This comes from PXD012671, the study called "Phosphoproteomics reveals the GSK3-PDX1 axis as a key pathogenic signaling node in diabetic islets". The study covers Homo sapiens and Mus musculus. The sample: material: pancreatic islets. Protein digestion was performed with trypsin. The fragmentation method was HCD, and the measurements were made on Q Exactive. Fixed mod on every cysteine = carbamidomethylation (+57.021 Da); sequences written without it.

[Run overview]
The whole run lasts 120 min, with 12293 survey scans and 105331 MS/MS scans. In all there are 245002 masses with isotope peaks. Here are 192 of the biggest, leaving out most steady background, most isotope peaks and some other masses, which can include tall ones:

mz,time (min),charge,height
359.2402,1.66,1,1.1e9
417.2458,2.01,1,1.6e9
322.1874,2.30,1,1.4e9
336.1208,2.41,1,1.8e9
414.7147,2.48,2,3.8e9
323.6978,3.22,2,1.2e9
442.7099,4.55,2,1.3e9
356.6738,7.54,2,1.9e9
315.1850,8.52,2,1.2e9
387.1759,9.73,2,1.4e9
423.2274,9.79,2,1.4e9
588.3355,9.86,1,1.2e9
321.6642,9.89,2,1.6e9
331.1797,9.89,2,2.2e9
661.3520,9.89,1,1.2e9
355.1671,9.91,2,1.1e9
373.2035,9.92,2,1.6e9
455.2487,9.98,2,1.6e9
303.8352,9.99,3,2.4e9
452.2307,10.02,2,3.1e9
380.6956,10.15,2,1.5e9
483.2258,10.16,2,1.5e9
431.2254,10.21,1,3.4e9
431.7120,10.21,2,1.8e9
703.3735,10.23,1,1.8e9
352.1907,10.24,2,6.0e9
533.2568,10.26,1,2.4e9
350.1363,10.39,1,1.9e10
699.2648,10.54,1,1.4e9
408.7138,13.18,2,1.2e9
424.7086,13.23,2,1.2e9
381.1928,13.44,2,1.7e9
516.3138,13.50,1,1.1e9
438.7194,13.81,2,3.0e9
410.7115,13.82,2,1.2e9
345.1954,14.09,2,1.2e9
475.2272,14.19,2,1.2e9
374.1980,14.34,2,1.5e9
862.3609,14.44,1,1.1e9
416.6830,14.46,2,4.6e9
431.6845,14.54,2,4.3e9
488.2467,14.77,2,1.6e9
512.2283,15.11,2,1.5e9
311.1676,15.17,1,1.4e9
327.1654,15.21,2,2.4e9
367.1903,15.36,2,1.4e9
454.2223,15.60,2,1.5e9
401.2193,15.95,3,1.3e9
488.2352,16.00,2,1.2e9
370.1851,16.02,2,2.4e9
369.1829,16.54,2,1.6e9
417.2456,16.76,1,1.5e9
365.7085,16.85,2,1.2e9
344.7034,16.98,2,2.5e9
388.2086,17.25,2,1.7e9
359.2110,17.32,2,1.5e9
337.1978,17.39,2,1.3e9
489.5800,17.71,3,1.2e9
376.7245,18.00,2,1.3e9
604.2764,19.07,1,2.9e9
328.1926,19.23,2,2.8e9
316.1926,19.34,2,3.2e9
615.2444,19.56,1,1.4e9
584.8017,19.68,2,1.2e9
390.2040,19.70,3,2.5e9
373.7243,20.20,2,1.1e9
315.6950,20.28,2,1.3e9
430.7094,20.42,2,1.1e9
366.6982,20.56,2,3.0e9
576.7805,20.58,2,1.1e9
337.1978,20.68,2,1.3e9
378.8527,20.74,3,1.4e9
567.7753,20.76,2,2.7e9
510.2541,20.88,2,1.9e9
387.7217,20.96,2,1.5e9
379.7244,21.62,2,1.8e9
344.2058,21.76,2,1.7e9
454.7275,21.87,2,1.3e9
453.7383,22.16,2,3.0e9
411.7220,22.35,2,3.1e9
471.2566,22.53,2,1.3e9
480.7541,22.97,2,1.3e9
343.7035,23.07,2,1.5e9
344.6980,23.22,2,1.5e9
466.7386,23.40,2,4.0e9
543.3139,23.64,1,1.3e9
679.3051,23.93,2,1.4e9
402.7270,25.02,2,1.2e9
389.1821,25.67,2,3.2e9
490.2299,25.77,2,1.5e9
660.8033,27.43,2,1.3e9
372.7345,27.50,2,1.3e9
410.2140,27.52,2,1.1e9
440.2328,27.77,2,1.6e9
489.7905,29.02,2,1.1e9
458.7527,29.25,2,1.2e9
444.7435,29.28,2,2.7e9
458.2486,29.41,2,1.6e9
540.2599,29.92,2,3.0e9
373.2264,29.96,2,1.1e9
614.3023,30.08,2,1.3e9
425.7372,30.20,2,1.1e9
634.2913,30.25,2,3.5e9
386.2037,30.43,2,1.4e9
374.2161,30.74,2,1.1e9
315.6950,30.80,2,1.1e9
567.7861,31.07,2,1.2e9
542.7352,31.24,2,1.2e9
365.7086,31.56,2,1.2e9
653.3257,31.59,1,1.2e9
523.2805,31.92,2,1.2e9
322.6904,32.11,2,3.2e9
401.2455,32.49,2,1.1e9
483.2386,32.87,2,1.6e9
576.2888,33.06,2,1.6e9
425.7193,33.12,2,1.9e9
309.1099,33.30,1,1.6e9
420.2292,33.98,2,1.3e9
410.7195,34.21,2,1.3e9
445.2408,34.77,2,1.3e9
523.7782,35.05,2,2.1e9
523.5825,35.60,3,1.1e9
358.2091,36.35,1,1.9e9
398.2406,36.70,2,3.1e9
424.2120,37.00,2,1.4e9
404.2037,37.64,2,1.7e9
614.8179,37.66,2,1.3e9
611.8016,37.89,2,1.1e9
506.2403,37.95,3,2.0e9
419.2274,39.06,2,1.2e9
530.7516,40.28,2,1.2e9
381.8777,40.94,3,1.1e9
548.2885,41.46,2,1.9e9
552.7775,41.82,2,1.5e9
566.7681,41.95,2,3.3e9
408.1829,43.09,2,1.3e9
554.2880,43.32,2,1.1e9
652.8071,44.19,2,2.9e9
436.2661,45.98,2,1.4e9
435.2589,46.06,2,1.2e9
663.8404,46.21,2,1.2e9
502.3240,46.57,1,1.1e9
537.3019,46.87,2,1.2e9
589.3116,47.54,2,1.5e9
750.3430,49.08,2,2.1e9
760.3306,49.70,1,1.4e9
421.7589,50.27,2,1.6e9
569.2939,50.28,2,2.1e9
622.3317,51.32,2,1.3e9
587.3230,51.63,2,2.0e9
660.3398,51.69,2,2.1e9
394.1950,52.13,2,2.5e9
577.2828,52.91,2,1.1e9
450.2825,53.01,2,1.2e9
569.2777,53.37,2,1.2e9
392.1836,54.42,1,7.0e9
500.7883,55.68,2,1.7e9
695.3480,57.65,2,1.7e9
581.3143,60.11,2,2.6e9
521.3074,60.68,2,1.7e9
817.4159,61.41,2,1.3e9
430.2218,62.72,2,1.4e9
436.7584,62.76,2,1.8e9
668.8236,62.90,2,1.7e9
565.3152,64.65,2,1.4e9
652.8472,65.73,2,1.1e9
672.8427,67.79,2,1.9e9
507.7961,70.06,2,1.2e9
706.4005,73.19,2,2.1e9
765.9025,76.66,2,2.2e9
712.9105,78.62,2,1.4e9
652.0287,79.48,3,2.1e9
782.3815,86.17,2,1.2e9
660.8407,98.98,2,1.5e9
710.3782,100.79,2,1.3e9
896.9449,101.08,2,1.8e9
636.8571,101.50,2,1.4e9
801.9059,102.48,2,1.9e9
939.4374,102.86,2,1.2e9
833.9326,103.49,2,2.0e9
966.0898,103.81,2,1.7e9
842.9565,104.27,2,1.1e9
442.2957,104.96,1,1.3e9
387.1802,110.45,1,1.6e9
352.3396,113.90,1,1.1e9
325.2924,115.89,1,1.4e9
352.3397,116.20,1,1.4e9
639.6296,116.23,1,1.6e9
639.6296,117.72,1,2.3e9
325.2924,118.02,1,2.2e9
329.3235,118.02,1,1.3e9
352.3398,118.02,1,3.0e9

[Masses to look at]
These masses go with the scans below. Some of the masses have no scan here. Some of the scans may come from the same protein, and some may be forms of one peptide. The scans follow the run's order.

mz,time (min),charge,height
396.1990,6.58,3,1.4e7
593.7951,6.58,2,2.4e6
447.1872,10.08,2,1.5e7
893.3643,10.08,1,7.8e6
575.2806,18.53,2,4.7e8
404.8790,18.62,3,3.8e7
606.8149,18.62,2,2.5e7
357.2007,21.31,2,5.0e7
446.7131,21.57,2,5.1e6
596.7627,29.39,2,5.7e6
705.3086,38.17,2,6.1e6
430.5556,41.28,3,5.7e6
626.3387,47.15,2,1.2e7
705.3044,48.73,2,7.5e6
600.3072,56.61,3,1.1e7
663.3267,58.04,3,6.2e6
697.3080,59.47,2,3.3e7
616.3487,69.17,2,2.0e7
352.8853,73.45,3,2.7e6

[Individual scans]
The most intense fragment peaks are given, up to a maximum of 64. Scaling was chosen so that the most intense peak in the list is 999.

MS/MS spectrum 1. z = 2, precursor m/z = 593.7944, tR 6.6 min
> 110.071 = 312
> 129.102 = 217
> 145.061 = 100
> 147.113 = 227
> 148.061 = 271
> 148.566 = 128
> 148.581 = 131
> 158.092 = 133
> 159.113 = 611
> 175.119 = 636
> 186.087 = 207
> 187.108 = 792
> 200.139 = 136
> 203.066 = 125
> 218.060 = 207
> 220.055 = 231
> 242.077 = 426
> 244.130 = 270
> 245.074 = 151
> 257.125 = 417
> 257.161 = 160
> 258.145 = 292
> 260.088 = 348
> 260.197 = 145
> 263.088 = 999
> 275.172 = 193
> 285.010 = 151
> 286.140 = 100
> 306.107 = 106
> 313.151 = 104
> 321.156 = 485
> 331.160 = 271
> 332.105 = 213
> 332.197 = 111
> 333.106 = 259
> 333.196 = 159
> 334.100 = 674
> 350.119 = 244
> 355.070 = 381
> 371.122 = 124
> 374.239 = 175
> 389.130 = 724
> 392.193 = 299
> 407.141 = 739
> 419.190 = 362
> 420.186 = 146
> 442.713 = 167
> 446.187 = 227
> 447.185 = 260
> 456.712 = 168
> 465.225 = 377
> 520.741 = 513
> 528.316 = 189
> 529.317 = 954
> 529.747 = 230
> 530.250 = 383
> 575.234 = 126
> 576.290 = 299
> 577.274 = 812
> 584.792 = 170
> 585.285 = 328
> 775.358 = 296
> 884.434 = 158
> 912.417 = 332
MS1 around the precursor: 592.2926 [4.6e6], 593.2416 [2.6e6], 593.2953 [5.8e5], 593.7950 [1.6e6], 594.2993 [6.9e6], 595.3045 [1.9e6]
Peak assignments: 147.113 (y1), 275.172 (y2), 775.358 (b7), 912.417 (b8), 456.712 (b8^2), 520.741 (b9^2), 129.102 (y1-H2O), 257.161 (y2-H2O), 258.145 (y2-NH3), 584.792 (p-H2O^2), 585.285 (p-NH3^2), 110.071 (imm. H)
Call: SRDEVTSHQK
Confidence: 0.90
Source protein: CAP-Gly domain-containing linker protein 1 (CLIP1, P30622)

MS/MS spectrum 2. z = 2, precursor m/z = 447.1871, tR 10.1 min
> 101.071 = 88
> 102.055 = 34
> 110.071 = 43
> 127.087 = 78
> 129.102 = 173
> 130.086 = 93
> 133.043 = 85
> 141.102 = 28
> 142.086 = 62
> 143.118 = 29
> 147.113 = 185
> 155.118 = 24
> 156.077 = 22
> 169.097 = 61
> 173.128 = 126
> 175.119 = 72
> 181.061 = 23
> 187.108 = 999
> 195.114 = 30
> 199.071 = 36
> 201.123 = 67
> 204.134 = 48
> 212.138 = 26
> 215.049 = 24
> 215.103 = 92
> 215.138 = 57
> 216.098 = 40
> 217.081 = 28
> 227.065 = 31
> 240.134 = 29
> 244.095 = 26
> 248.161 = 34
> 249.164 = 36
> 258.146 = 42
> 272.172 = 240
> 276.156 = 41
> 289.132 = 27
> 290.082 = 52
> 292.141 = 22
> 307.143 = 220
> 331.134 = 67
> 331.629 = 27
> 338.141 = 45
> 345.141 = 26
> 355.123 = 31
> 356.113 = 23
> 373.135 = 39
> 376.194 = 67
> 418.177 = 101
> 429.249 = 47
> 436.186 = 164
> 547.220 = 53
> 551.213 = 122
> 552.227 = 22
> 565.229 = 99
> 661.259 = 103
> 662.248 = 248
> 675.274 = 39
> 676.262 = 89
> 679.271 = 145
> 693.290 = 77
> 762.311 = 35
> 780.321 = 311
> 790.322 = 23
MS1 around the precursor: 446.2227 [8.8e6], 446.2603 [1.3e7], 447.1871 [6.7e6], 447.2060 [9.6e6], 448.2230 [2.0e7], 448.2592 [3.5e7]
Peak assignments: 147.113 (y1), 307.143 (y2), 436.186 (y3), 551.213 (y4), 679.271 (y5), 215.103 (b2), 129.102 (y1-H2O), 130.086 (y1-NH3), 289.132 (y2-H2O), 418.177 (y3-H2O), 661.259 (y5-H2O), 662.248 (y5-NH3), 331.134 (y5-H2O^2), 331.629 (y5-NH3^2), 187.108 (a2), 290.082 (EC internal), 355.123 (QDE-H2O internal), 373.135 (QDE internal), 101.071 (imm. Q), 102.055 (imm. E), 133.043 (imm. C(cam))
Call: DVQDECK
Confidence: 0.98
Source protein: Oxaloacetate tautomerase FAHD1, mitochondrial (FAHD1, Q6P587)

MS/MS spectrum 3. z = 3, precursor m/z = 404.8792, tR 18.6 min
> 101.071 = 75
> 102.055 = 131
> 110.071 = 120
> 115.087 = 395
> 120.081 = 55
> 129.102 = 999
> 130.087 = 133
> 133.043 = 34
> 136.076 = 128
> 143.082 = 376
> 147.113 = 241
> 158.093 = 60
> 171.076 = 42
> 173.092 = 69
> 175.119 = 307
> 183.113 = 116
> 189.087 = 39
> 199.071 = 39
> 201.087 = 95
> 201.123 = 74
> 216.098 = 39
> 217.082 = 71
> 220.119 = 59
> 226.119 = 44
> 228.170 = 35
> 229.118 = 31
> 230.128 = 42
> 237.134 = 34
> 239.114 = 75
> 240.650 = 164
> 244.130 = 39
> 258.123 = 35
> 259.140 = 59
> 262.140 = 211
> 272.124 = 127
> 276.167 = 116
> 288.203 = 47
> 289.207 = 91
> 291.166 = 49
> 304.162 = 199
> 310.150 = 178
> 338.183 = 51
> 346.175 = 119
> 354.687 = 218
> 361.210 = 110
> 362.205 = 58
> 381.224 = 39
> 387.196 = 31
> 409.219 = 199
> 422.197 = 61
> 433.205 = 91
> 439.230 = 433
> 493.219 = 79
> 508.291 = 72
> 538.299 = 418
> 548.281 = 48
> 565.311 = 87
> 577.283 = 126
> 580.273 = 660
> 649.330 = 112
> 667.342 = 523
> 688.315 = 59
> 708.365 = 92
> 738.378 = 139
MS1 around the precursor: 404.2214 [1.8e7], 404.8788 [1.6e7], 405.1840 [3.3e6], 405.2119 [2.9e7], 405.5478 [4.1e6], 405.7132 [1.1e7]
Peak assignments: 147.113 (y1), 262.140 (y2), 361.210 (y3), 577.283 (y5), 173.092 (b2), 310.150 (b3), 409.219 (b4), 508.291 (b5), 129.102 (y1-H2O), 130.087 (y1-NH3), 244.130 (y2-H2O), 688.315 (y6-NH3), 381.224 (a4), 101.071 (imm. Q), 102.055 (imm. E), 110.071 (imm. H)
Call: ATHVVQSEVDK
Confidence: 0.99
Source protein: ELMO domain-containing protein 2 (ELMOD2, Q8IZ81)

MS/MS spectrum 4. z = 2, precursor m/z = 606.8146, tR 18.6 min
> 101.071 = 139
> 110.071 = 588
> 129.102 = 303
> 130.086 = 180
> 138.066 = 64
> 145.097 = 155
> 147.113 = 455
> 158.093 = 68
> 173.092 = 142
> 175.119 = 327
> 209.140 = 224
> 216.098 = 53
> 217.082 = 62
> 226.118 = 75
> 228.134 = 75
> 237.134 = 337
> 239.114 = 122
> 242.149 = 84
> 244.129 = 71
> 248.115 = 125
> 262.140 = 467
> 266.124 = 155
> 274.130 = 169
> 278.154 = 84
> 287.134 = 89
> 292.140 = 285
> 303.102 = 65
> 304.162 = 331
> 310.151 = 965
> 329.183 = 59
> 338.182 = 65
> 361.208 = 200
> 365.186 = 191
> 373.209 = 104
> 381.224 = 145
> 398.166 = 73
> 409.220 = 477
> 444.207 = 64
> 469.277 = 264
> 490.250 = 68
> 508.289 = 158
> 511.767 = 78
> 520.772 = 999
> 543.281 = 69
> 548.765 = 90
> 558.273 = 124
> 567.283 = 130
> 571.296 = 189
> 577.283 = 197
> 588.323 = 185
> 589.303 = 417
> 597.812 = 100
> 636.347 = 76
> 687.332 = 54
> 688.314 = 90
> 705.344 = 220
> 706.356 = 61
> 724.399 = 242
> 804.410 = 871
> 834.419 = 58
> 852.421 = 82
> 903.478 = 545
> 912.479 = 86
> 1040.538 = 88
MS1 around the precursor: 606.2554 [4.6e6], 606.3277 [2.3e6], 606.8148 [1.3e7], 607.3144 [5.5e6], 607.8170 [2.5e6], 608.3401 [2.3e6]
Same neutral mass as scan 3, at another charge and at about the same time. Recurring here: scan 3's b2, b3, b4, b5, y1, y2, y3 and y5.
Peak assignments: 147.113 (y1), 262.140 (y2), 361.208 (y3), 490.250 (y4), 577.283 (y5), 705.344 (y6), 804.410 (y7), 903.478 (y8), 1040.538 (y9), 520.772 (y9^2), 571.296 (y10^2), 173.092 (b2), 310.151 (b3), 409.220 (b4), 508.289 (b5), 636.347 (b6), 852.421 (b8), 129.102 (y1-H2O), 130.086 (y1-NH3), 244.129 (y2-H2O), 687.332 (y6-H2O), 688.314 (y6-NH3), 511.767 (y9-H2O^2), 292.140 (b3-H2O), 706.356 (b7-NH3), 145.097 (a2), 381.224 (a4), 597.812 (p-H2O^2), 209.140 (HV-CO internal), 216.098 (QS internal), 217.082 (SE internal), 228.134 (VQ internal), 237.134 (HV internal), 239.114 (TH internal), 338.182 (THV internal), 444.207 (VQSE internal), 101.071 (imm. Q), 110.071 (imm. H)
Call: ATHVVQSEVDK
Confidence: 0.99
Source protein: ELMO domain-containing protein 2 (ELMOD2, Q8IZ81)

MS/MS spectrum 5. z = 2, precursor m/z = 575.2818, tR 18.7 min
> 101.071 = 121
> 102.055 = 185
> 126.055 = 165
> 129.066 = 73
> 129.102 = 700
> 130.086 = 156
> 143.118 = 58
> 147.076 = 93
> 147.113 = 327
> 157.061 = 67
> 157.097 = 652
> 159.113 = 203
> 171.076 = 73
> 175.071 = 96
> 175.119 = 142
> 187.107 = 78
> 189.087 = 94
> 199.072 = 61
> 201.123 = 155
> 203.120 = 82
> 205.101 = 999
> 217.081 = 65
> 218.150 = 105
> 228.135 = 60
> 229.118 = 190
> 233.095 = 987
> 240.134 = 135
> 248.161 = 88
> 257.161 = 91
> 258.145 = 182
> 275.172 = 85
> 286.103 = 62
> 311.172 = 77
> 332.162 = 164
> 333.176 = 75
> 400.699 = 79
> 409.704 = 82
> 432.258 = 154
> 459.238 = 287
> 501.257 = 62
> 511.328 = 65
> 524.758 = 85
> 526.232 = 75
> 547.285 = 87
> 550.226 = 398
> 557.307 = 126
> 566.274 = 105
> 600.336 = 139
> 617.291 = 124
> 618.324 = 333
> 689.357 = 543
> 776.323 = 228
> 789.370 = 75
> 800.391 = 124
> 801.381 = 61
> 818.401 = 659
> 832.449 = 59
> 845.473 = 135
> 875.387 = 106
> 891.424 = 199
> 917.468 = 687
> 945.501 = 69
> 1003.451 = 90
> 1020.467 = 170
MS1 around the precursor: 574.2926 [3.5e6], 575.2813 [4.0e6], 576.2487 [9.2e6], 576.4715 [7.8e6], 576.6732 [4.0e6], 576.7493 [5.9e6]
Peak assignments: 147.113 (y1), 432.258 (y3), 547.285 (y4), 618.324 (y5), 689.357 (y6), 818.401 (y7), 409.704 (y7^2), 917.468 (y8), 459.238 (y8^2), 524.758 (y9^2), 233.095 (b2), 332.162 (b3), 1003.451 (b9), 129.102 (y1-H2O), 130.086 (y1-NH3), 258.145 (y2-H2O), 800.391 (y7-H2O), 801.381 (y7-NH3), 400.699 (y7-H2O^2), 205.101 (a2), 566.274 (p-H2O^2), 201.123 (VE-CO internal), 229.118 (VE internal), 102.055 (imm. E)
Call: TMVEAADREK
Confidence: 0.99
Source protein: CAP-Gly domain-containing linker protein 1 (CLIP1, P30622)

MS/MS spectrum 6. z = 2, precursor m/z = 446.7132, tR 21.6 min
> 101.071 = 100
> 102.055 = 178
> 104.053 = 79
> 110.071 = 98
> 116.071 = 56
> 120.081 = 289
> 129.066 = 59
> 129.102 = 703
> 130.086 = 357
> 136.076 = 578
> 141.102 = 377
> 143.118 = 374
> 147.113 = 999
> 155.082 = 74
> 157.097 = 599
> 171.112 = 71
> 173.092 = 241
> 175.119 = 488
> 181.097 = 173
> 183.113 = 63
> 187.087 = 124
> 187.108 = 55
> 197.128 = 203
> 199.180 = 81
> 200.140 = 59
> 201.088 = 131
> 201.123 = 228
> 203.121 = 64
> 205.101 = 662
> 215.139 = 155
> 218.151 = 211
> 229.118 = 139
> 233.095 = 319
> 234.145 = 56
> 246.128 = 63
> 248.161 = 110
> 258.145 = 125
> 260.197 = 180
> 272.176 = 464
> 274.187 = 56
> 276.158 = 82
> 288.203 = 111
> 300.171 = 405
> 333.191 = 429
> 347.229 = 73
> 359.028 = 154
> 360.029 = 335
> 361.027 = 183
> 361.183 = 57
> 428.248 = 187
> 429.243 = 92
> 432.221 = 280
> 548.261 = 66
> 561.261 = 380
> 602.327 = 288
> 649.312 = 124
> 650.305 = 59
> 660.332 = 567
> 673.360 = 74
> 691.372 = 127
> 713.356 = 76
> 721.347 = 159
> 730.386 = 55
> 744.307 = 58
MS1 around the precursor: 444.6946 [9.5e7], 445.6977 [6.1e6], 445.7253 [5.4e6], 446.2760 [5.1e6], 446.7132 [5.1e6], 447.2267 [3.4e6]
Relative to scan 5, this peptide measures about 257.14 Da lighter. Recurring here: that scan's b2. Moved by the same mass: scan 5's y3 to 175.119 (y1 here), y5 to 361.183 (y3 here), y6 to 432.221 (y4 here), y7 to 561.261 (y5 here), y8 to 660.332 (y6 here).
Peak assignments: 175.119 (y1), 361.183 (y3), 432.221 (y4), 561.261 (y5), 660.332 (y6), 233.095 (b2), 205.101 (a2), 102.055 (imm. E), 104.053 (imm. M)
Call: TMVEAADR
Confidence: 0.98
Source protein: CAP-Gly domain-containing linker protein 1 (CLIP1, P30622)

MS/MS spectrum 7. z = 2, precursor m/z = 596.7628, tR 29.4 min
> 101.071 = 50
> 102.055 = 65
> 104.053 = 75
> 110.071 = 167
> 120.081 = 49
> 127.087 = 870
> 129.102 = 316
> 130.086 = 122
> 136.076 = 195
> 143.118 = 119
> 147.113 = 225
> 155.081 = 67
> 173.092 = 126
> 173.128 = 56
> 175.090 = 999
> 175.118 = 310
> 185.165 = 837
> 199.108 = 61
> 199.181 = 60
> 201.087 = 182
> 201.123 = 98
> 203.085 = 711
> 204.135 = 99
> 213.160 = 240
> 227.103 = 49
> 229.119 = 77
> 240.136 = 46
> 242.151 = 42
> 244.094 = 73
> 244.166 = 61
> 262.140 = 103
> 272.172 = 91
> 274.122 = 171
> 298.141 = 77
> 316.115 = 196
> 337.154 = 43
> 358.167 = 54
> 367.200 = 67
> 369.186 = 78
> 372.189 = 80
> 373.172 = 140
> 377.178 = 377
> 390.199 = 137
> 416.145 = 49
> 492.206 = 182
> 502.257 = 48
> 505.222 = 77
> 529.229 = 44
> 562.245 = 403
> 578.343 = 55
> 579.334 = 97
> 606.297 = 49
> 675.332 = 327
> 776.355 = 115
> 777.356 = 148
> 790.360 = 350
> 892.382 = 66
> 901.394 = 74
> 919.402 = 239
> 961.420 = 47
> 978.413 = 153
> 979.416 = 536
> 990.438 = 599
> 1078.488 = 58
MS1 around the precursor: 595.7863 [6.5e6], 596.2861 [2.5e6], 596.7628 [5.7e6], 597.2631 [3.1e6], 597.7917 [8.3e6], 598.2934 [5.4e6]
Peak assignments: 147.113 (y1), 262.140 (y2), 390.199 (y3), 505.222 (y4), 562.245 (y5), 675.332 (y6), 790.360 (y7), 919.402 (y8), 990.438 (y9), 203.085 (b2), 274.122 (b3), 129.102 (y1-H2O), 130.086 (y1-NH3), 372.189 (y3-H2O), 373.172 (y3-NH3), 901.394 (y8-H2O), 175.090 (a2), 173.092 (AE-CO internal), 201.087 (AE internal), 201.123 (DL-CO internal), 229.119 (DL internal), 244.094 (DQ internal), 316.115 (AED internal), 416.145 (GDQD internal), 101.071 (imm. Q), 102.055 (imm. E), 104.053 (imm. M)
Call: AMAEDLGDQDK
Confidence: 0.99
Source protein: RNA polymerase-associated protein RTF1 homolog (RTF1, Q92541)

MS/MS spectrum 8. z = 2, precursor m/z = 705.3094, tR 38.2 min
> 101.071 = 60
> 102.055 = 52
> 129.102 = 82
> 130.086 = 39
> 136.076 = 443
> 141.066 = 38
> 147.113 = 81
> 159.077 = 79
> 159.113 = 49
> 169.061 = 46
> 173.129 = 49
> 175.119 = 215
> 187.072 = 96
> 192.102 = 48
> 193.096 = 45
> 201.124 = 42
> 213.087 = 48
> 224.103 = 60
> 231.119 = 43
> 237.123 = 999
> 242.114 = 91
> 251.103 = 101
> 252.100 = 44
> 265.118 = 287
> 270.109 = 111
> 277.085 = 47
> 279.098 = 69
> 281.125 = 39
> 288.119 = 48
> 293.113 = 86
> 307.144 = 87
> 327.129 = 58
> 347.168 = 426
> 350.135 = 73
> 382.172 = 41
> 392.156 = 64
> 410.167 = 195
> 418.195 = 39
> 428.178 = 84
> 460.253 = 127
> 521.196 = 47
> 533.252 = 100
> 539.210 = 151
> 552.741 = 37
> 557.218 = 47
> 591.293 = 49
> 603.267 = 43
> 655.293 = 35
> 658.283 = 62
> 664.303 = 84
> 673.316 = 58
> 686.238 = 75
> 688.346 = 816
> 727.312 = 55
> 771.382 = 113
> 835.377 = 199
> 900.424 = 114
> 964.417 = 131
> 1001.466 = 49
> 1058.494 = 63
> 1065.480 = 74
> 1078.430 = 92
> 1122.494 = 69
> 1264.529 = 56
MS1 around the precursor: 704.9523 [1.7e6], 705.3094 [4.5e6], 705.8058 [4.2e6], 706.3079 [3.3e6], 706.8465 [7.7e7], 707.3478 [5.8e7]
Peak assignments: 175.119 (y1), 347.168 (y3), 460.253 (y4), 591.293 (y5), 688.346 (y6), 835.377 (y7), 418.195 (y7^2), 964.417 (y8), 1065.480 (y9), 1122.494 (y10), 187.072 (b2), 288.119 (b3), 771.382 (y7-CH4SO), 900.424 (y8-CH4SO), 1058.494 (y10-CH4SO), 552.741 (y10-H2O^2), 603.267 (y11-H2O^2), 169.061 (b2-H2O), 270.109 (b3-H2O), 327.129 (b4-H2O), 428.178 (b5-H2O), 557.218 (b6-H2O), 102.055 (a1), 159.077 (a2)
Call: EGTGTEM(+15.99)PMIGDR
Confidence: 0.99
Source protein: Peptidyl-prolyl cis-trans isomerase FKBP4 (FKBP4, Q02790)

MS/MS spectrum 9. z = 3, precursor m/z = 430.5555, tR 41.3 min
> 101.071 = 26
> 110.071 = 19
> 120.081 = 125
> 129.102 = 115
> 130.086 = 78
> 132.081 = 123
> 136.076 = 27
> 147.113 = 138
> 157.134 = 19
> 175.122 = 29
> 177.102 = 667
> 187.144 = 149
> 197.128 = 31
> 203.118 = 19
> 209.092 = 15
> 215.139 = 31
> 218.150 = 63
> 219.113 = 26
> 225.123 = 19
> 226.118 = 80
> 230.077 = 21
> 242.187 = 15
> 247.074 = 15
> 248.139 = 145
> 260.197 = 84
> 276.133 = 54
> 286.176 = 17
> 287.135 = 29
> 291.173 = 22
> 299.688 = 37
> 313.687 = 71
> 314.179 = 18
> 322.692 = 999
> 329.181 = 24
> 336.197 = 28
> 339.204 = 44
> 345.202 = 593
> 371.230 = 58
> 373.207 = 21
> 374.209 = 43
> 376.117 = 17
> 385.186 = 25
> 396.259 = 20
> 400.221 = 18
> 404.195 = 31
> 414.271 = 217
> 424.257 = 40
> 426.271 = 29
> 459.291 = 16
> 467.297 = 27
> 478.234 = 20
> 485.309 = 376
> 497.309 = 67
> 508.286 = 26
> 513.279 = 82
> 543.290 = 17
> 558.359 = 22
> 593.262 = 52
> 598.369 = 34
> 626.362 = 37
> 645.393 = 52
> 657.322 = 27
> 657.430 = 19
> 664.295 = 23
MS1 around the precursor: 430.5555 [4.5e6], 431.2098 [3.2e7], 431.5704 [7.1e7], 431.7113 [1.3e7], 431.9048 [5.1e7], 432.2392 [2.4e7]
Peak assignments: 147.113 (y1), 218.150 (y2), 478.234 (y4), 593.262 (y5), 664.295 (y6), 513.279 (b4), 626.362 (b5), 313.687 (b5^2), 129.102 (y1-H2O), 130.086 (y1-NH3), 329.181 (y3-H2O), 248.139 (b4-H2O^2), 598.369 (a5)
Call: LRENLADMEAK
Confidence: 0.90
Source protein: CAP-Gly domain-containing linker protein 1 (CLIP1, P30622)

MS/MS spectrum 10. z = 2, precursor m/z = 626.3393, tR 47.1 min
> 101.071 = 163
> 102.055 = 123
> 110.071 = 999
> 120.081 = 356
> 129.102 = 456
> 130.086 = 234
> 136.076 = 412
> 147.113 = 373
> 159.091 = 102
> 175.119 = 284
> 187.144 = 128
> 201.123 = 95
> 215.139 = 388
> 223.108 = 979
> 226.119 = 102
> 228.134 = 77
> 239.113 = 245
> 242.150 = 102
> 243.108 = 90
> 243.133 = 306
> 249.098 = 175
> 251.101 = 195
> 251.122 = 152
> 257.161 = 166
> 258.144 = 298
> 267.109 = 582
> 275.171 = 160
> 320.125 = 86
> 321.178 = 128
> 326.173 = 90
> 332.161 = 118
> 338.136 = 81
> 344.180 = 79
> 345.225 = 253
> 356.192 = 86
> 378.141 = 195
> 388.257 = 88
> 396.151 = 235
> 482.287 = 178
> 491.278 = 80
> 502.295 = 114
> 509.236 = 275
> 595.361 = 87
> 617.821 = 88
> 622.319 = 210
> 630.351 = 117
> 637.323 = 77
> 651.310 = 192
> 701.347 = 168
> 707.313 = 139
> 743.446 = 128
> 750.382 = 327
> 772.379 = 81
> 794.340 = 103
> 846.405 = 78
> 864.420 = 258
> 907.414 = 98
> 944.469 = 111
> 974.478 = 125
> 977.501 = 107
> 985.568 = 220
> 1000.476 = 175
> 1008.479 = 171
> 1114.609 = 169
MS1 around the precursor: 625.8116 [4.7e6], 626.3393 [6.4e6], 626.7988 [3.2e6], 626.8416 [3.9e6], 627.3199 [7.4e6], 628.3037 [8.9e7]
Peak assignments: 147.113 (y1), 275.171 (y2), 388.257 (y3), 502.295 (y4), 630.351 (y5), 743.446 (y6), 985.568 (y8), 1114.609 (y9), 267.109 (b2), 396.151 (b3), 509.236 (b4), 622.319 (b5), 750.382 (b6), 864.420 (b7), 977.501 (b8), 129.102 (y1-H2O), 130.086 (y1-NH3), 257.161 (y2-H2O), 258.144 (y2-NH3), 249.098 (b2-H2O), 378.141 (b3-H2O), 846.405 (b7-H2O), 239.113 (a2), 617.821 (p-NH3^2), 215.139 (EI-CO internal), 228.134 (NL internal), 242.150 (LQ internal), 243.108 (QN internal), 243.133 (EI internal), 356.192 (LQN internal), 101.071 (imm. Q), 102.055 (imm. E), 110.071 (imm. H)
Call: HEEILQNLQK
Confidence: 0.99
Source protein: CAP-Gly domain-containing linker protein 1 (CLIP1, P30622)
Likely also present: SYSYVCGISSK [z=2] - 251.101 (b2), 321.178 (y3), 338.136 (b3), 651.310 (y6), 1000.476 (y9)

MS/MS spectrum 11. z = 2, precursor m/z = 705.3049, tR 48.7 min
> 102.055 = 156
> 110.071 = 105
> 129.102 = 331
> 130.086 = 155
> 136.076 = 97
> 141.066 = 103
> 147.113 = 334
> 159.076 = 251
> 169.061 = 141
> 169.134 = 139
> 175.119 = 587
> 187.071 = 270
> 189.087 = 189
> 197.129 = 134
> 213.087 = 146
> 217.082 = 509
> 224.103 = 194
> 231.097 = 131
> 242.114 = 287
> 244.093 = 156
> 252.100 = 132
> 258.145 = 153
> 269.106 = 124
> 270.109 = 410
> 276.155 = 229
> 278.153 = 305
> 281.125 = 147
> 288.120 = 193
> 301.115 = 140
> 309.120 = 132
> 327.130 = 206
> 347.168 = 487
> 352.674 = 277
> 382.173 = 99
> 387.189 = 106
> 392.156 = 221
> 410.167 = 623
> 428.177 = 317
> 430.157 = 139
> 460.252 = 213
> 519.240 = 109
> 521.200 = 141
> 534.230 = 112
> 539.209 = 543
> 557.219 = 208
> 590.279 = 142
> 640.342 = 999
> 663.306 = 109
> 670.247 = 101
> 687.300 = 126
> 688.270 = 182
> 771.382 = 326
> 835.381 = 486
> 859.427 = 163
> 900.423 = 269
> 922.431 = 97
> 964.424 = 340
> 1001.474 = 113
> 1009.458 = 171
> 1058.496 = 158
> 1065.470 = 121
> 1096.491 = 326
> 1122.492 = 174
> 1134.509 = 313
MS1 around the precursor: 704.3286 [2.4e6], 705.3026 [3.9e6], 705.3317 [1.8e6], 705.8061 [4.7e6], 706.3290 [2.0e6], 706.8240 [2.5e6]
Same precursor as scan 8, but 11 min later. A modification may sit on another residue here, which would move the fragments between the two sites. The peaks in common include that scan's b3, y1, y3, y4, y7, y8, y9 and y10.
Peak assignments: 175.119 (y1), 347.168 (y3), 460.252 (y4), 352.674 (y6^2), 835.381 (y7), 964.424 (y8), 1065.470 (y9), 1122.492 (y10), 187.071 (b2), 288.120 (b3), 640.342 (y6-CH4SO), 771.382 (y7-CH4SO), 900.423 (y8-CH4SO), 1001.474 (y9-CH4SO), 1058.496 (y10-CH4SO), 169.061 (b2-H2O), 270.109 (b3-H2O), 327.130 (b4-H2O), 428.177 (b5-H2O), 557.219 (b6-H2O), 102.055 (a1), 159.076 (a2)
Call: EGTGTEMPM(+15.99)IGDR
Confidence: 0.90
Other contenders: EGTGTEM(+15.99)PMIGDR 0.05
The site of the modification is ambiguous.
Source protein: Peptidyl-prolyl cis-trans isomerase FKBP4 (FKBP4, Q02790)

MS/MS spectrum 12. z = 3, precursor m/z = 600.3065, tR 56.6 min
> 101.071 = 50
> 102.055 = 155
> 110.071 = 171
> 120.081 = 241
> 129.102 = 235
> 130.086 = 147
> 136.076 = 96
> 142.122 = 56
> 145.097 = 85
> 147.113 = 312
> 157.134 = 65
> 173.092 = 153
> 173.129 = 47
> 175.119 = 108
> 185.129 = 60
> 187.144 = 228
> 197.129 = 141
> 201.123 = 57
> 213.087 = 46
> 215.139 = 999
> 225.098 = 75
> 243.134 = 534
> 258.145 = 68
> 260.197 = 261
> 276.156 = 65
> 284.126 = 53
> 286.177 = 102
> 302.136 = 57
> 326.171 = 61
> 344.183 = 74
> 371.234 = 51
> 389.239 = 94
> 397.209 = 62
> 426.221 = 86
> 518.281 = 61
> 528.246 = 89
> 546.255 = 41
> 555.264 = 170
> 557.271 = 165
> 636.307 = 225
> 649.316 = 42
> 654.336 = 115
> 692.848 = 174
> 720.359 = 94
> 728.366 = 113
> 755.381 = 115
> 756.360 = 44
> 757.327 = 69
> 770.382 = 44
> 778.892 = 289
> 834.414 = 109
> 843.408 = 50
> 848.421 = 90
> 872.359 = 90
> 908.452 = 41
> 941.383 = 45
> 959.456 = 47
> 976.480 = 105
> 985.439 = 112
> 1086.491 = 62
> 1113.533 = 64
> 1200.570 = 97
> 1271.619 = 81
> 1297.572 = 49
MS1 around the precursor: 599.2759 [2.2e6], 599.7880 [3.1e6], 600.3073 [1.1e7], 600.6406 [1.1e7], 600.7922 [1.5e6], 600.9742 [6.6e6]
Peak assignments: 147.113 (y1), 260.197 (y2), 389.239 (y3), 518.281 (y4), 649.316 (y5), 720.359 (y6), 848.421 (y7), 976.480 (y8), 1113.533 (y9), 557.271 (y9^2), 1200.570 (y10), 636.307 (y11^2), 692.848 (y12^2), 728.366 (y13^2), 778.892 (y14^2), 843.408 (y15^2), 243.134 (b2), 344.183 (b3), 129.102 (y1-H2O), 130.086 (y1-NH3), 959.456 (y8-NH3), 770.382 (y14-NH3^2), 834.414 (y15-H2O^2), 326.171 (b3-H2O), 397.209 (b4-H2O), 215.139 (a2), 145.097 (TA-CO internal), 157.134 (AI-CO internal), 173.092 (TA internal), 185.129 (AI internal), 225.098 (SH internal), 284.126 (ETA-H2O internal), 286.177 (TAI internal), 302.136 (ETA internal), 101.071 (imm. Q), 102.055 (imm. E), 110.071 (imm. H)
Call: LETAIASHQQAMEELK
Confidence: 0.99
Source protein: CAP-Gly domain-containing linker protein 1 (CLIP1, P30622)

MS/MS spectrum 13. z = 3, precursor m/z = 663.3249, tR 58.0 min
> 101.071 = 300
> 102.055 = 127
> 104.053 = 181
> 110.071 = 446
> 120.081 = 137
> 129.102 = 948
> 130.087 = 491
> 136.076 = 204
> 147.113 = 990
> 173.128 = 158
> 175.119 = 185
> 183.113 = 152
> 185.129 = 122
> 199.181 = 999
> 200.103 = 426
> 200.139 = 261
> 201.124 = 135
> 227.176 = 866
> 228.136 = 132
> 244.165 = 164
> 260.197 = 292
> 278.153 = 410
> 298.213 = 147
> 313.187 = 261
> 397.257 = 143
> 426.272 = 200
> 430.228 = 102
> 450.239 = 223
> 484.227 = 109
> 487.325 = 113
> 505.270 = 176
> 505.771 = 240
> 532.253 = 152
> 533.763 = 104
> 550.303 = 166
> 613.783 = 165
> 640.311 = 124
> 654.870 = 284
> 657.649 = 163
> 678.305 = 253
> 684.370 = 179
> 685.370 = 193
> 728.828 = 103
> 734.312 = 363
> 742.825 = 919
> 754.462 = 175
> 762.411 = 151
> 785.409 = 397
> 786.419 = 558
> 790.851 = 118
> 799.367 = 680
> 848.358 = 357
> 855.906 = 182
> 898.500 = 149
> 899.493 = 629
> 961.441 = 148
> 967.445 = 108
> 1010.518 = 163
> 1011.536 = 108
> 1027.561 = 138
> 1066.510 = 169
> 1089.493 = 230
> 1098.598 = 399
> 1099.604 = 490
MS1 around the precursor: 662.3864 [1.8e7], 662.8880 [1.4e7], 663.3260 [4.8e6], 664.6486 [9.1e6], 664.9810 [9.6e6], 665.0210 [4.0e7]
Peak assignments: 147.113 (y1), 278.153 (y2), 762.411 (y6), 450.239 (y7^2), 532.253 (b4), 734.312 (b6), 848.358 (b7), 961.441 (b8), 1089.493 (b9), 613.783 (b10^2), 678.305 (b11^2), 742.825 (b12^2), 799.367 (b13^2), 855.906 (b14^2), 129.102 (y1-H2O), 130.087 (y1-NH3), 790.851 (b13-NH3^2), 657.649 (p-NH3^3), 101.071 (imm. Q), 102.055 (imm. E), 104.053 (imm. M), 110.071 (imm. H), 136.076 (imm. Y)
Call: RPYDSDNLQHEELLMK
Confidence: 0.99
Source protein: ELMO domain-containing protein 2 (ELMOD2, Q8IZ81)
Likely also present: ILAQITGTEHLK [z=2] - 227.176 (b2), 260.197 (y2), 298.213 (b3), 397.257 (y3), 426.272 (b4), 684.370 (y6), 898.500 (y8)

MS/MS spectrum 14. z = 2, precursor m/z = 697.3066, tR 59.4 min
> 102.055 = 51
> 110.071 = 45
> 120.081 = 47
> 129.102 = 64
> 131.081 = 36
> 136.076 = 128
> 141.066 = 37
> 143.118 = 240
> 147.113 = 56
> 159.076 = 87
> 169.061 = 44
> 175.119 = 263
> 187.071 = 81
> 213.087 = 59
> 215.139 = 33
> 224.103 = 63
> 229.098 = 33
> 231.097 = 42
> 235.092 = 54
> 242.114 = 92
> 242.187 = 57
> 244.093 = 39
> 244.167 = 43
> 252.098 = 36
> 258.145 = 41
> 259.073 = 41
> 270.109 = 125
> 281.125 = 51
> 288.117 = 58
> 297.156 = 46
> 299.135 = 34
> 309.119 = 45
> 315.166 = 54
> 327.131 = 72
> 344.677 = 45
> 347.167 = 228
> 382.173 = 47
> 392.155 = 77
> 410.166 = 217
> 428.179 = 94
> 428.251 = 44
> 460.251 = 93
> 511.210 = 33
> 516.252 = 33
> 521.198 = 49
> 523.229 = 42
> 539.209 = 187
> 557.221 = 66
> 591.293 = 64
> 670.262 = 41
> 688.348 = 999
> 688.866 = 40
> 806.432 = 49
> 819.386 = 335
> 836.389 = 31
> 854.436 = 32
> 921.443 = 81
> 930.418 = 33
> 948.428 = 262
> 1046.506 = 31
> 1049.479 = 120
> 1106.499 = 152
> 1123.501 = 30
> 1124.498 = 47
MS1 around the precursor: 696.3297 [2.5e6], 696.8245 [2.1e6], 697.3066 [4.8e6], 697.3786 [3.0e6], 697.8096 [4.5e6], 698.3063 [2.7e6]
Against scan 11, this peptide measures about 16.00 Da lighter. The peaks in common include scan 11's b2, b3, y1, y3 and y4. Moved by the same mass, divided by the ion's charge: scan 11's y6^2 to 344.677, y7 to 819.386, y8 to 948.428, y9 to 1049.479, y10 to 1106.499.
Peak assignments: 175.119 (y1), 347.167 (y3), 460.251 (y4), 591.293 (y5), 688.348 (y6), 344.677 (y6^2), 819.386 (y7), 948.428 (y8), 1049.479 (y9), 1106.499 (y10), 187.071 (b2), 288.117 (b3), 930.418 (y8-H2O), 169.061 (b2-H2O), 270.109 (b3-H2O), 327.131 (b4-H2O), 428.179 (b5-H2O), 557.221 (b6-H2O), 102.055 (a1), 159.076 (a2), 213.087 (TE-H2O internal), 231.097 (TE internal)
Call: EGTGTEMPMIGDR
Confidence: 0.99
Source protein: Peptidyl-prolyl cis-trans isomerase FKBP4 (FKBP4, Q02790)

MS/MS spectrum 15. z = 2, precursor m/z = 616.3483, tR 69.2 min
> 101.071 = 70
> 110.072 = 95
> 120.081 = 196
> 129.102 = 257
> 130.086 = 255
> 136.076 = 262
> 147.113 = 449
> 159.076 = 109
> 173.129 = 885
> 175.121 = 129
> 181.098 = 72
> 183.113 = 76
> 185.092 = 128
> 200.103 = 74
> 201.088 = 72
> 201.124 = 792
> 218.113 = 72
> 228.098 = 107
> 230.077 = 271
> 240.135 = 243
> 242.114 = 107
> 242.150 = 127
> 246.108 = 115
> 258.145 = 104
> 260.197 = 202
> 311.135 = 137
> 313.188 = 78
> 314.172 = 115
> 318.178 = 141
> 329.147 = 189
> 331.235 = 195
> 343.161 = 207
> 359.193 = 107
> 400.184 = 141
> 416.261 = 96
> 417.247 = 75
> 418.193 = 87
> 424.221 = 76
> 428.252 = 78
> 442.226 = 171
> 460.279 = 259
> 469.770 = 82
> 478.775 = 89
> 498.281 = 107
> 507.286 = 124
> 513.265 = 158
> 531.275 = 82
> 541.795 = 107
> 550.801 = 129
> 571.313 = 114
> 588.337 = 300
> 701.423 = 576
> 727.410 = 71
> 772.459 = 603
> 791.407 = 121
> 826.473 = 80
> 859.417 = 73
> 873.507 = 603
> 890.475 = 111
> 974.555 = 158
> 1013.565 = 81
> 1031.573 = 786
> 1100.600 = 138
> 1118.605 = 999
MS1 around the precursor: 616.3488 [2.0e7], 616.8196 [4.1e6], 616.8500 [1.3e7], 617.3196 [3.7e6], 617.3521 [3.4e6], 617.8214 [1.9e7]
Peak assignments: 147.113 (y1), 260.197 (y2), 331.235 (y3), 460.279 (y4), 588.337 (y5), 701.423 (y6), 772.459 (y7), 873.507 (y8), 974.555 (y9), 1031.573 (y10), 1118.605 (y11), 201.124 (b2), 258.145 (b3), 359.193 (b4), 531.275 (b6), 129.102 (y1-H2O), 130.086 (y1-NH3), 571.313 (y5-NH3), 428.252 (y8-H2O^2), 478.775 (y9-H2O^2), 1013.565 (y10-H2O), 507.286 (y10-H2O^2), 1100.600 (y11-H2O), 550.801 (y11-H2O^2), 183.113 (b2-H2O), 240.135 (b3-H2O), 442.226 (b5-H2O), 513.265 (b6-H2O), 173.129 (a2), 159.076 (GT internal), 201.088 (EA internal), 228.098 (SGT-H2O internal), 242.150 (LQ internal), 246.108 (SGT internal), 311.135 (QEA-H2O internal), 313.188 (ALQ internal), 314.172 (EAL internal), 329.147 (QEA internal), 101.071 (imm. Q)
Call: ISGTTALQEALK
Confidence: 0.99
Source protein: CAP-Gly domain-containing linker protein 1 (CLIP1, P30622) (or a close relative)
Likely also present: NDIVNM(+15.99)LVGNK [z=2] - 230.077 (b2), 318.178 (y3), 343.161 (b3), 417.247 (y4), 791.407 (y7), 890.475 (y8)

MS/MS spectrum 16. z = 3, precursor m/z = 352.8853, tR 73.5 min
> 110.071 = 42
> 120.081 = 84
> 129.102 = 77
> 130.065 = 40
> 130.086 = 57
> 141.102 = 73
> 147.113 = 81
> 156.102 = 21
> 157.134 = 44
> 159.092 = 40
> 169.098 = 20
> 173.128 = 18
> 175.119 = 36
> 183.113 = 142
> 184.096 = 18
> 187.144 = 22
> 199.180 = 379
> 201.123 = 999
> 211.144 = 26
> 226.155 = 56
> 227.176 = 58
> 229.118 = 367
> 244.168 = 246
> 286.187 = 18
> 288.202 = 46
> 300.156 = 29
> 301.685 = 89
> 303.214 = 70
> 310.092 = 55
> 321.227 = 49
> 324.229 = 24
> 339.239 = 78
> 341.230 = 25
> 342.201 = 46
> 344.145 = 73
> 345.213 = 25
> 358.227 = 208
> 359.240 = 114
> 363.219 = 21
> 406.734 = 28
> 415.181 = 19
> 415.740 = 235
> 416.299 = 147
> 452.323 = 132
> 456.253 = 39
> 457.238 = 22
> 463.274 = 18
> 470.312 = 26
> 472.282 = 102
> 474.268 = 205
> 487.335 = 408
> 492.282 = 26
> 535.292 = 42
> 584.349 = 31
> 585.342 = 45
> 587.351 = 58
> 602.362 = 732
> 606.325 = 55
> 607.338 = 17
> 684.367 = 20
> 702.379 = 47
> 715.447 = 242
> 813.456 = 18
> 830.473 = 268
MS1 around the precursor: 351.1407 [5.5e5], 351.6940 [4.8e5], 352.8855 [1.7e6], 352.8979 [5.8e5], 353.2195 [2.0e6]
Peak assignments: 147.113 (y1), 303.214 (y2), 416.299 (y3), 487.335 (y4), 244.168 (y4^2), 602.362 (y5), 301.685 (y5^2), 715.447 (y6), 358.227 (y6^2), 830.473 (y7), 415.740 (y7^2), 472.282 (y8^2), 227.176 (b2), 342.201 (b3), 129.102 (y1-H2O), 130.086 (y1-NH3), 286.187 (y2-NH3), 470.312 (y4-NH3), 584.349 (y5-H2O), 585.342 (y5-NH3), 406.734 (y7-H2O^2), 463.274 (y8-H2O^2), 199.180 (a2), 201.123 (LD-CO internal), 229.118 (LD internal), 300.156 (LDA internal), 341.230 (ALR internal), 344.145 (DLD internal), 415.181 (DLDA internal), 456.253 (DALR internal)
Call: LLDLDALRK
Confidence: 0.99
Source protein: CAP-Gly domain-containing linker protein 1 (CLIP1, P30622)

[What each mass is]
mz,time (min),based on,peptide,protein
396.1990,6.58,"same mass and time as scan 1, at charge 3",SRDEVTSHQK,CLIP1
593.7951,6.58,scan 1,SRDEVTSHQK,CLIP1
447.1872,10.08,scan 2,DVQDECK,FAHD1
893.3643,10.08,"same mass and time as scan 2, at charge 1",DVQDECK,FAHD1
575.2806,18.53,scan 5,TMVEAADREK,CLIP1
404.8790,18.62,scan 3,ATHVVQSEVDK,ELMOD2
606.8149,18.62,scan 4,ATHVVQSEVDK,ELMOD2
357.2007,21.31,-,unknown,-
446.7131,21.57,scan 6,TMVEAADR,CLIP1
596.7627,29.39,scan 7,AMAEDLGDQDK,RTF1
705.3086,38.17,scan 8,EGTGTEM(+15.99)PMIGDR,FKBP4
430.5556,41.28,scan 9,LRENLADMEAK,CLIP1
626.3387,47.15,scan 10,HEEILQNLQK,CLIP1
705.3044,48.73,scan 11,EGTGTEMPM(+15.99)IGDR (site uncertain),FKBP4
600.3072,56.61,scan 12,LETAIASHQQAMEELK,CLIP1
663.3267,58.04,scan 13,RPYDSDNLQHEELLMK,ELMOD2
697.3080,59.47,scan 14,EGTGTEMPMIGDR,FKBP4
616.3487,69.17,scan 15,ISGTTALQEALK,CLIP1 (or a close relative)
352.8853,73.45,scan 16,LLDLDALRK,CLIP1

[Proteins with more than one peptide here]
- Scans 1, 5, 6, 9, 10, 12, 15 and 16: 8 peptides of CAP-Gly domain-containing linker protein 1 (CLIP1, P30622). These scans cover residues 347-358, 415-424, 627-642, 773-781, 898-908, 1040-1049 and 1189-1198 of its 1438 residues. 1 of the peptides could also come from a close relative.
- Scans 3, 4 and 13: 2 peptides of ELMO domain-containing protein 2 (ELMOD2, Q8IZ81). These scans cover residues 62-72 and 118-133 of its 293 residues.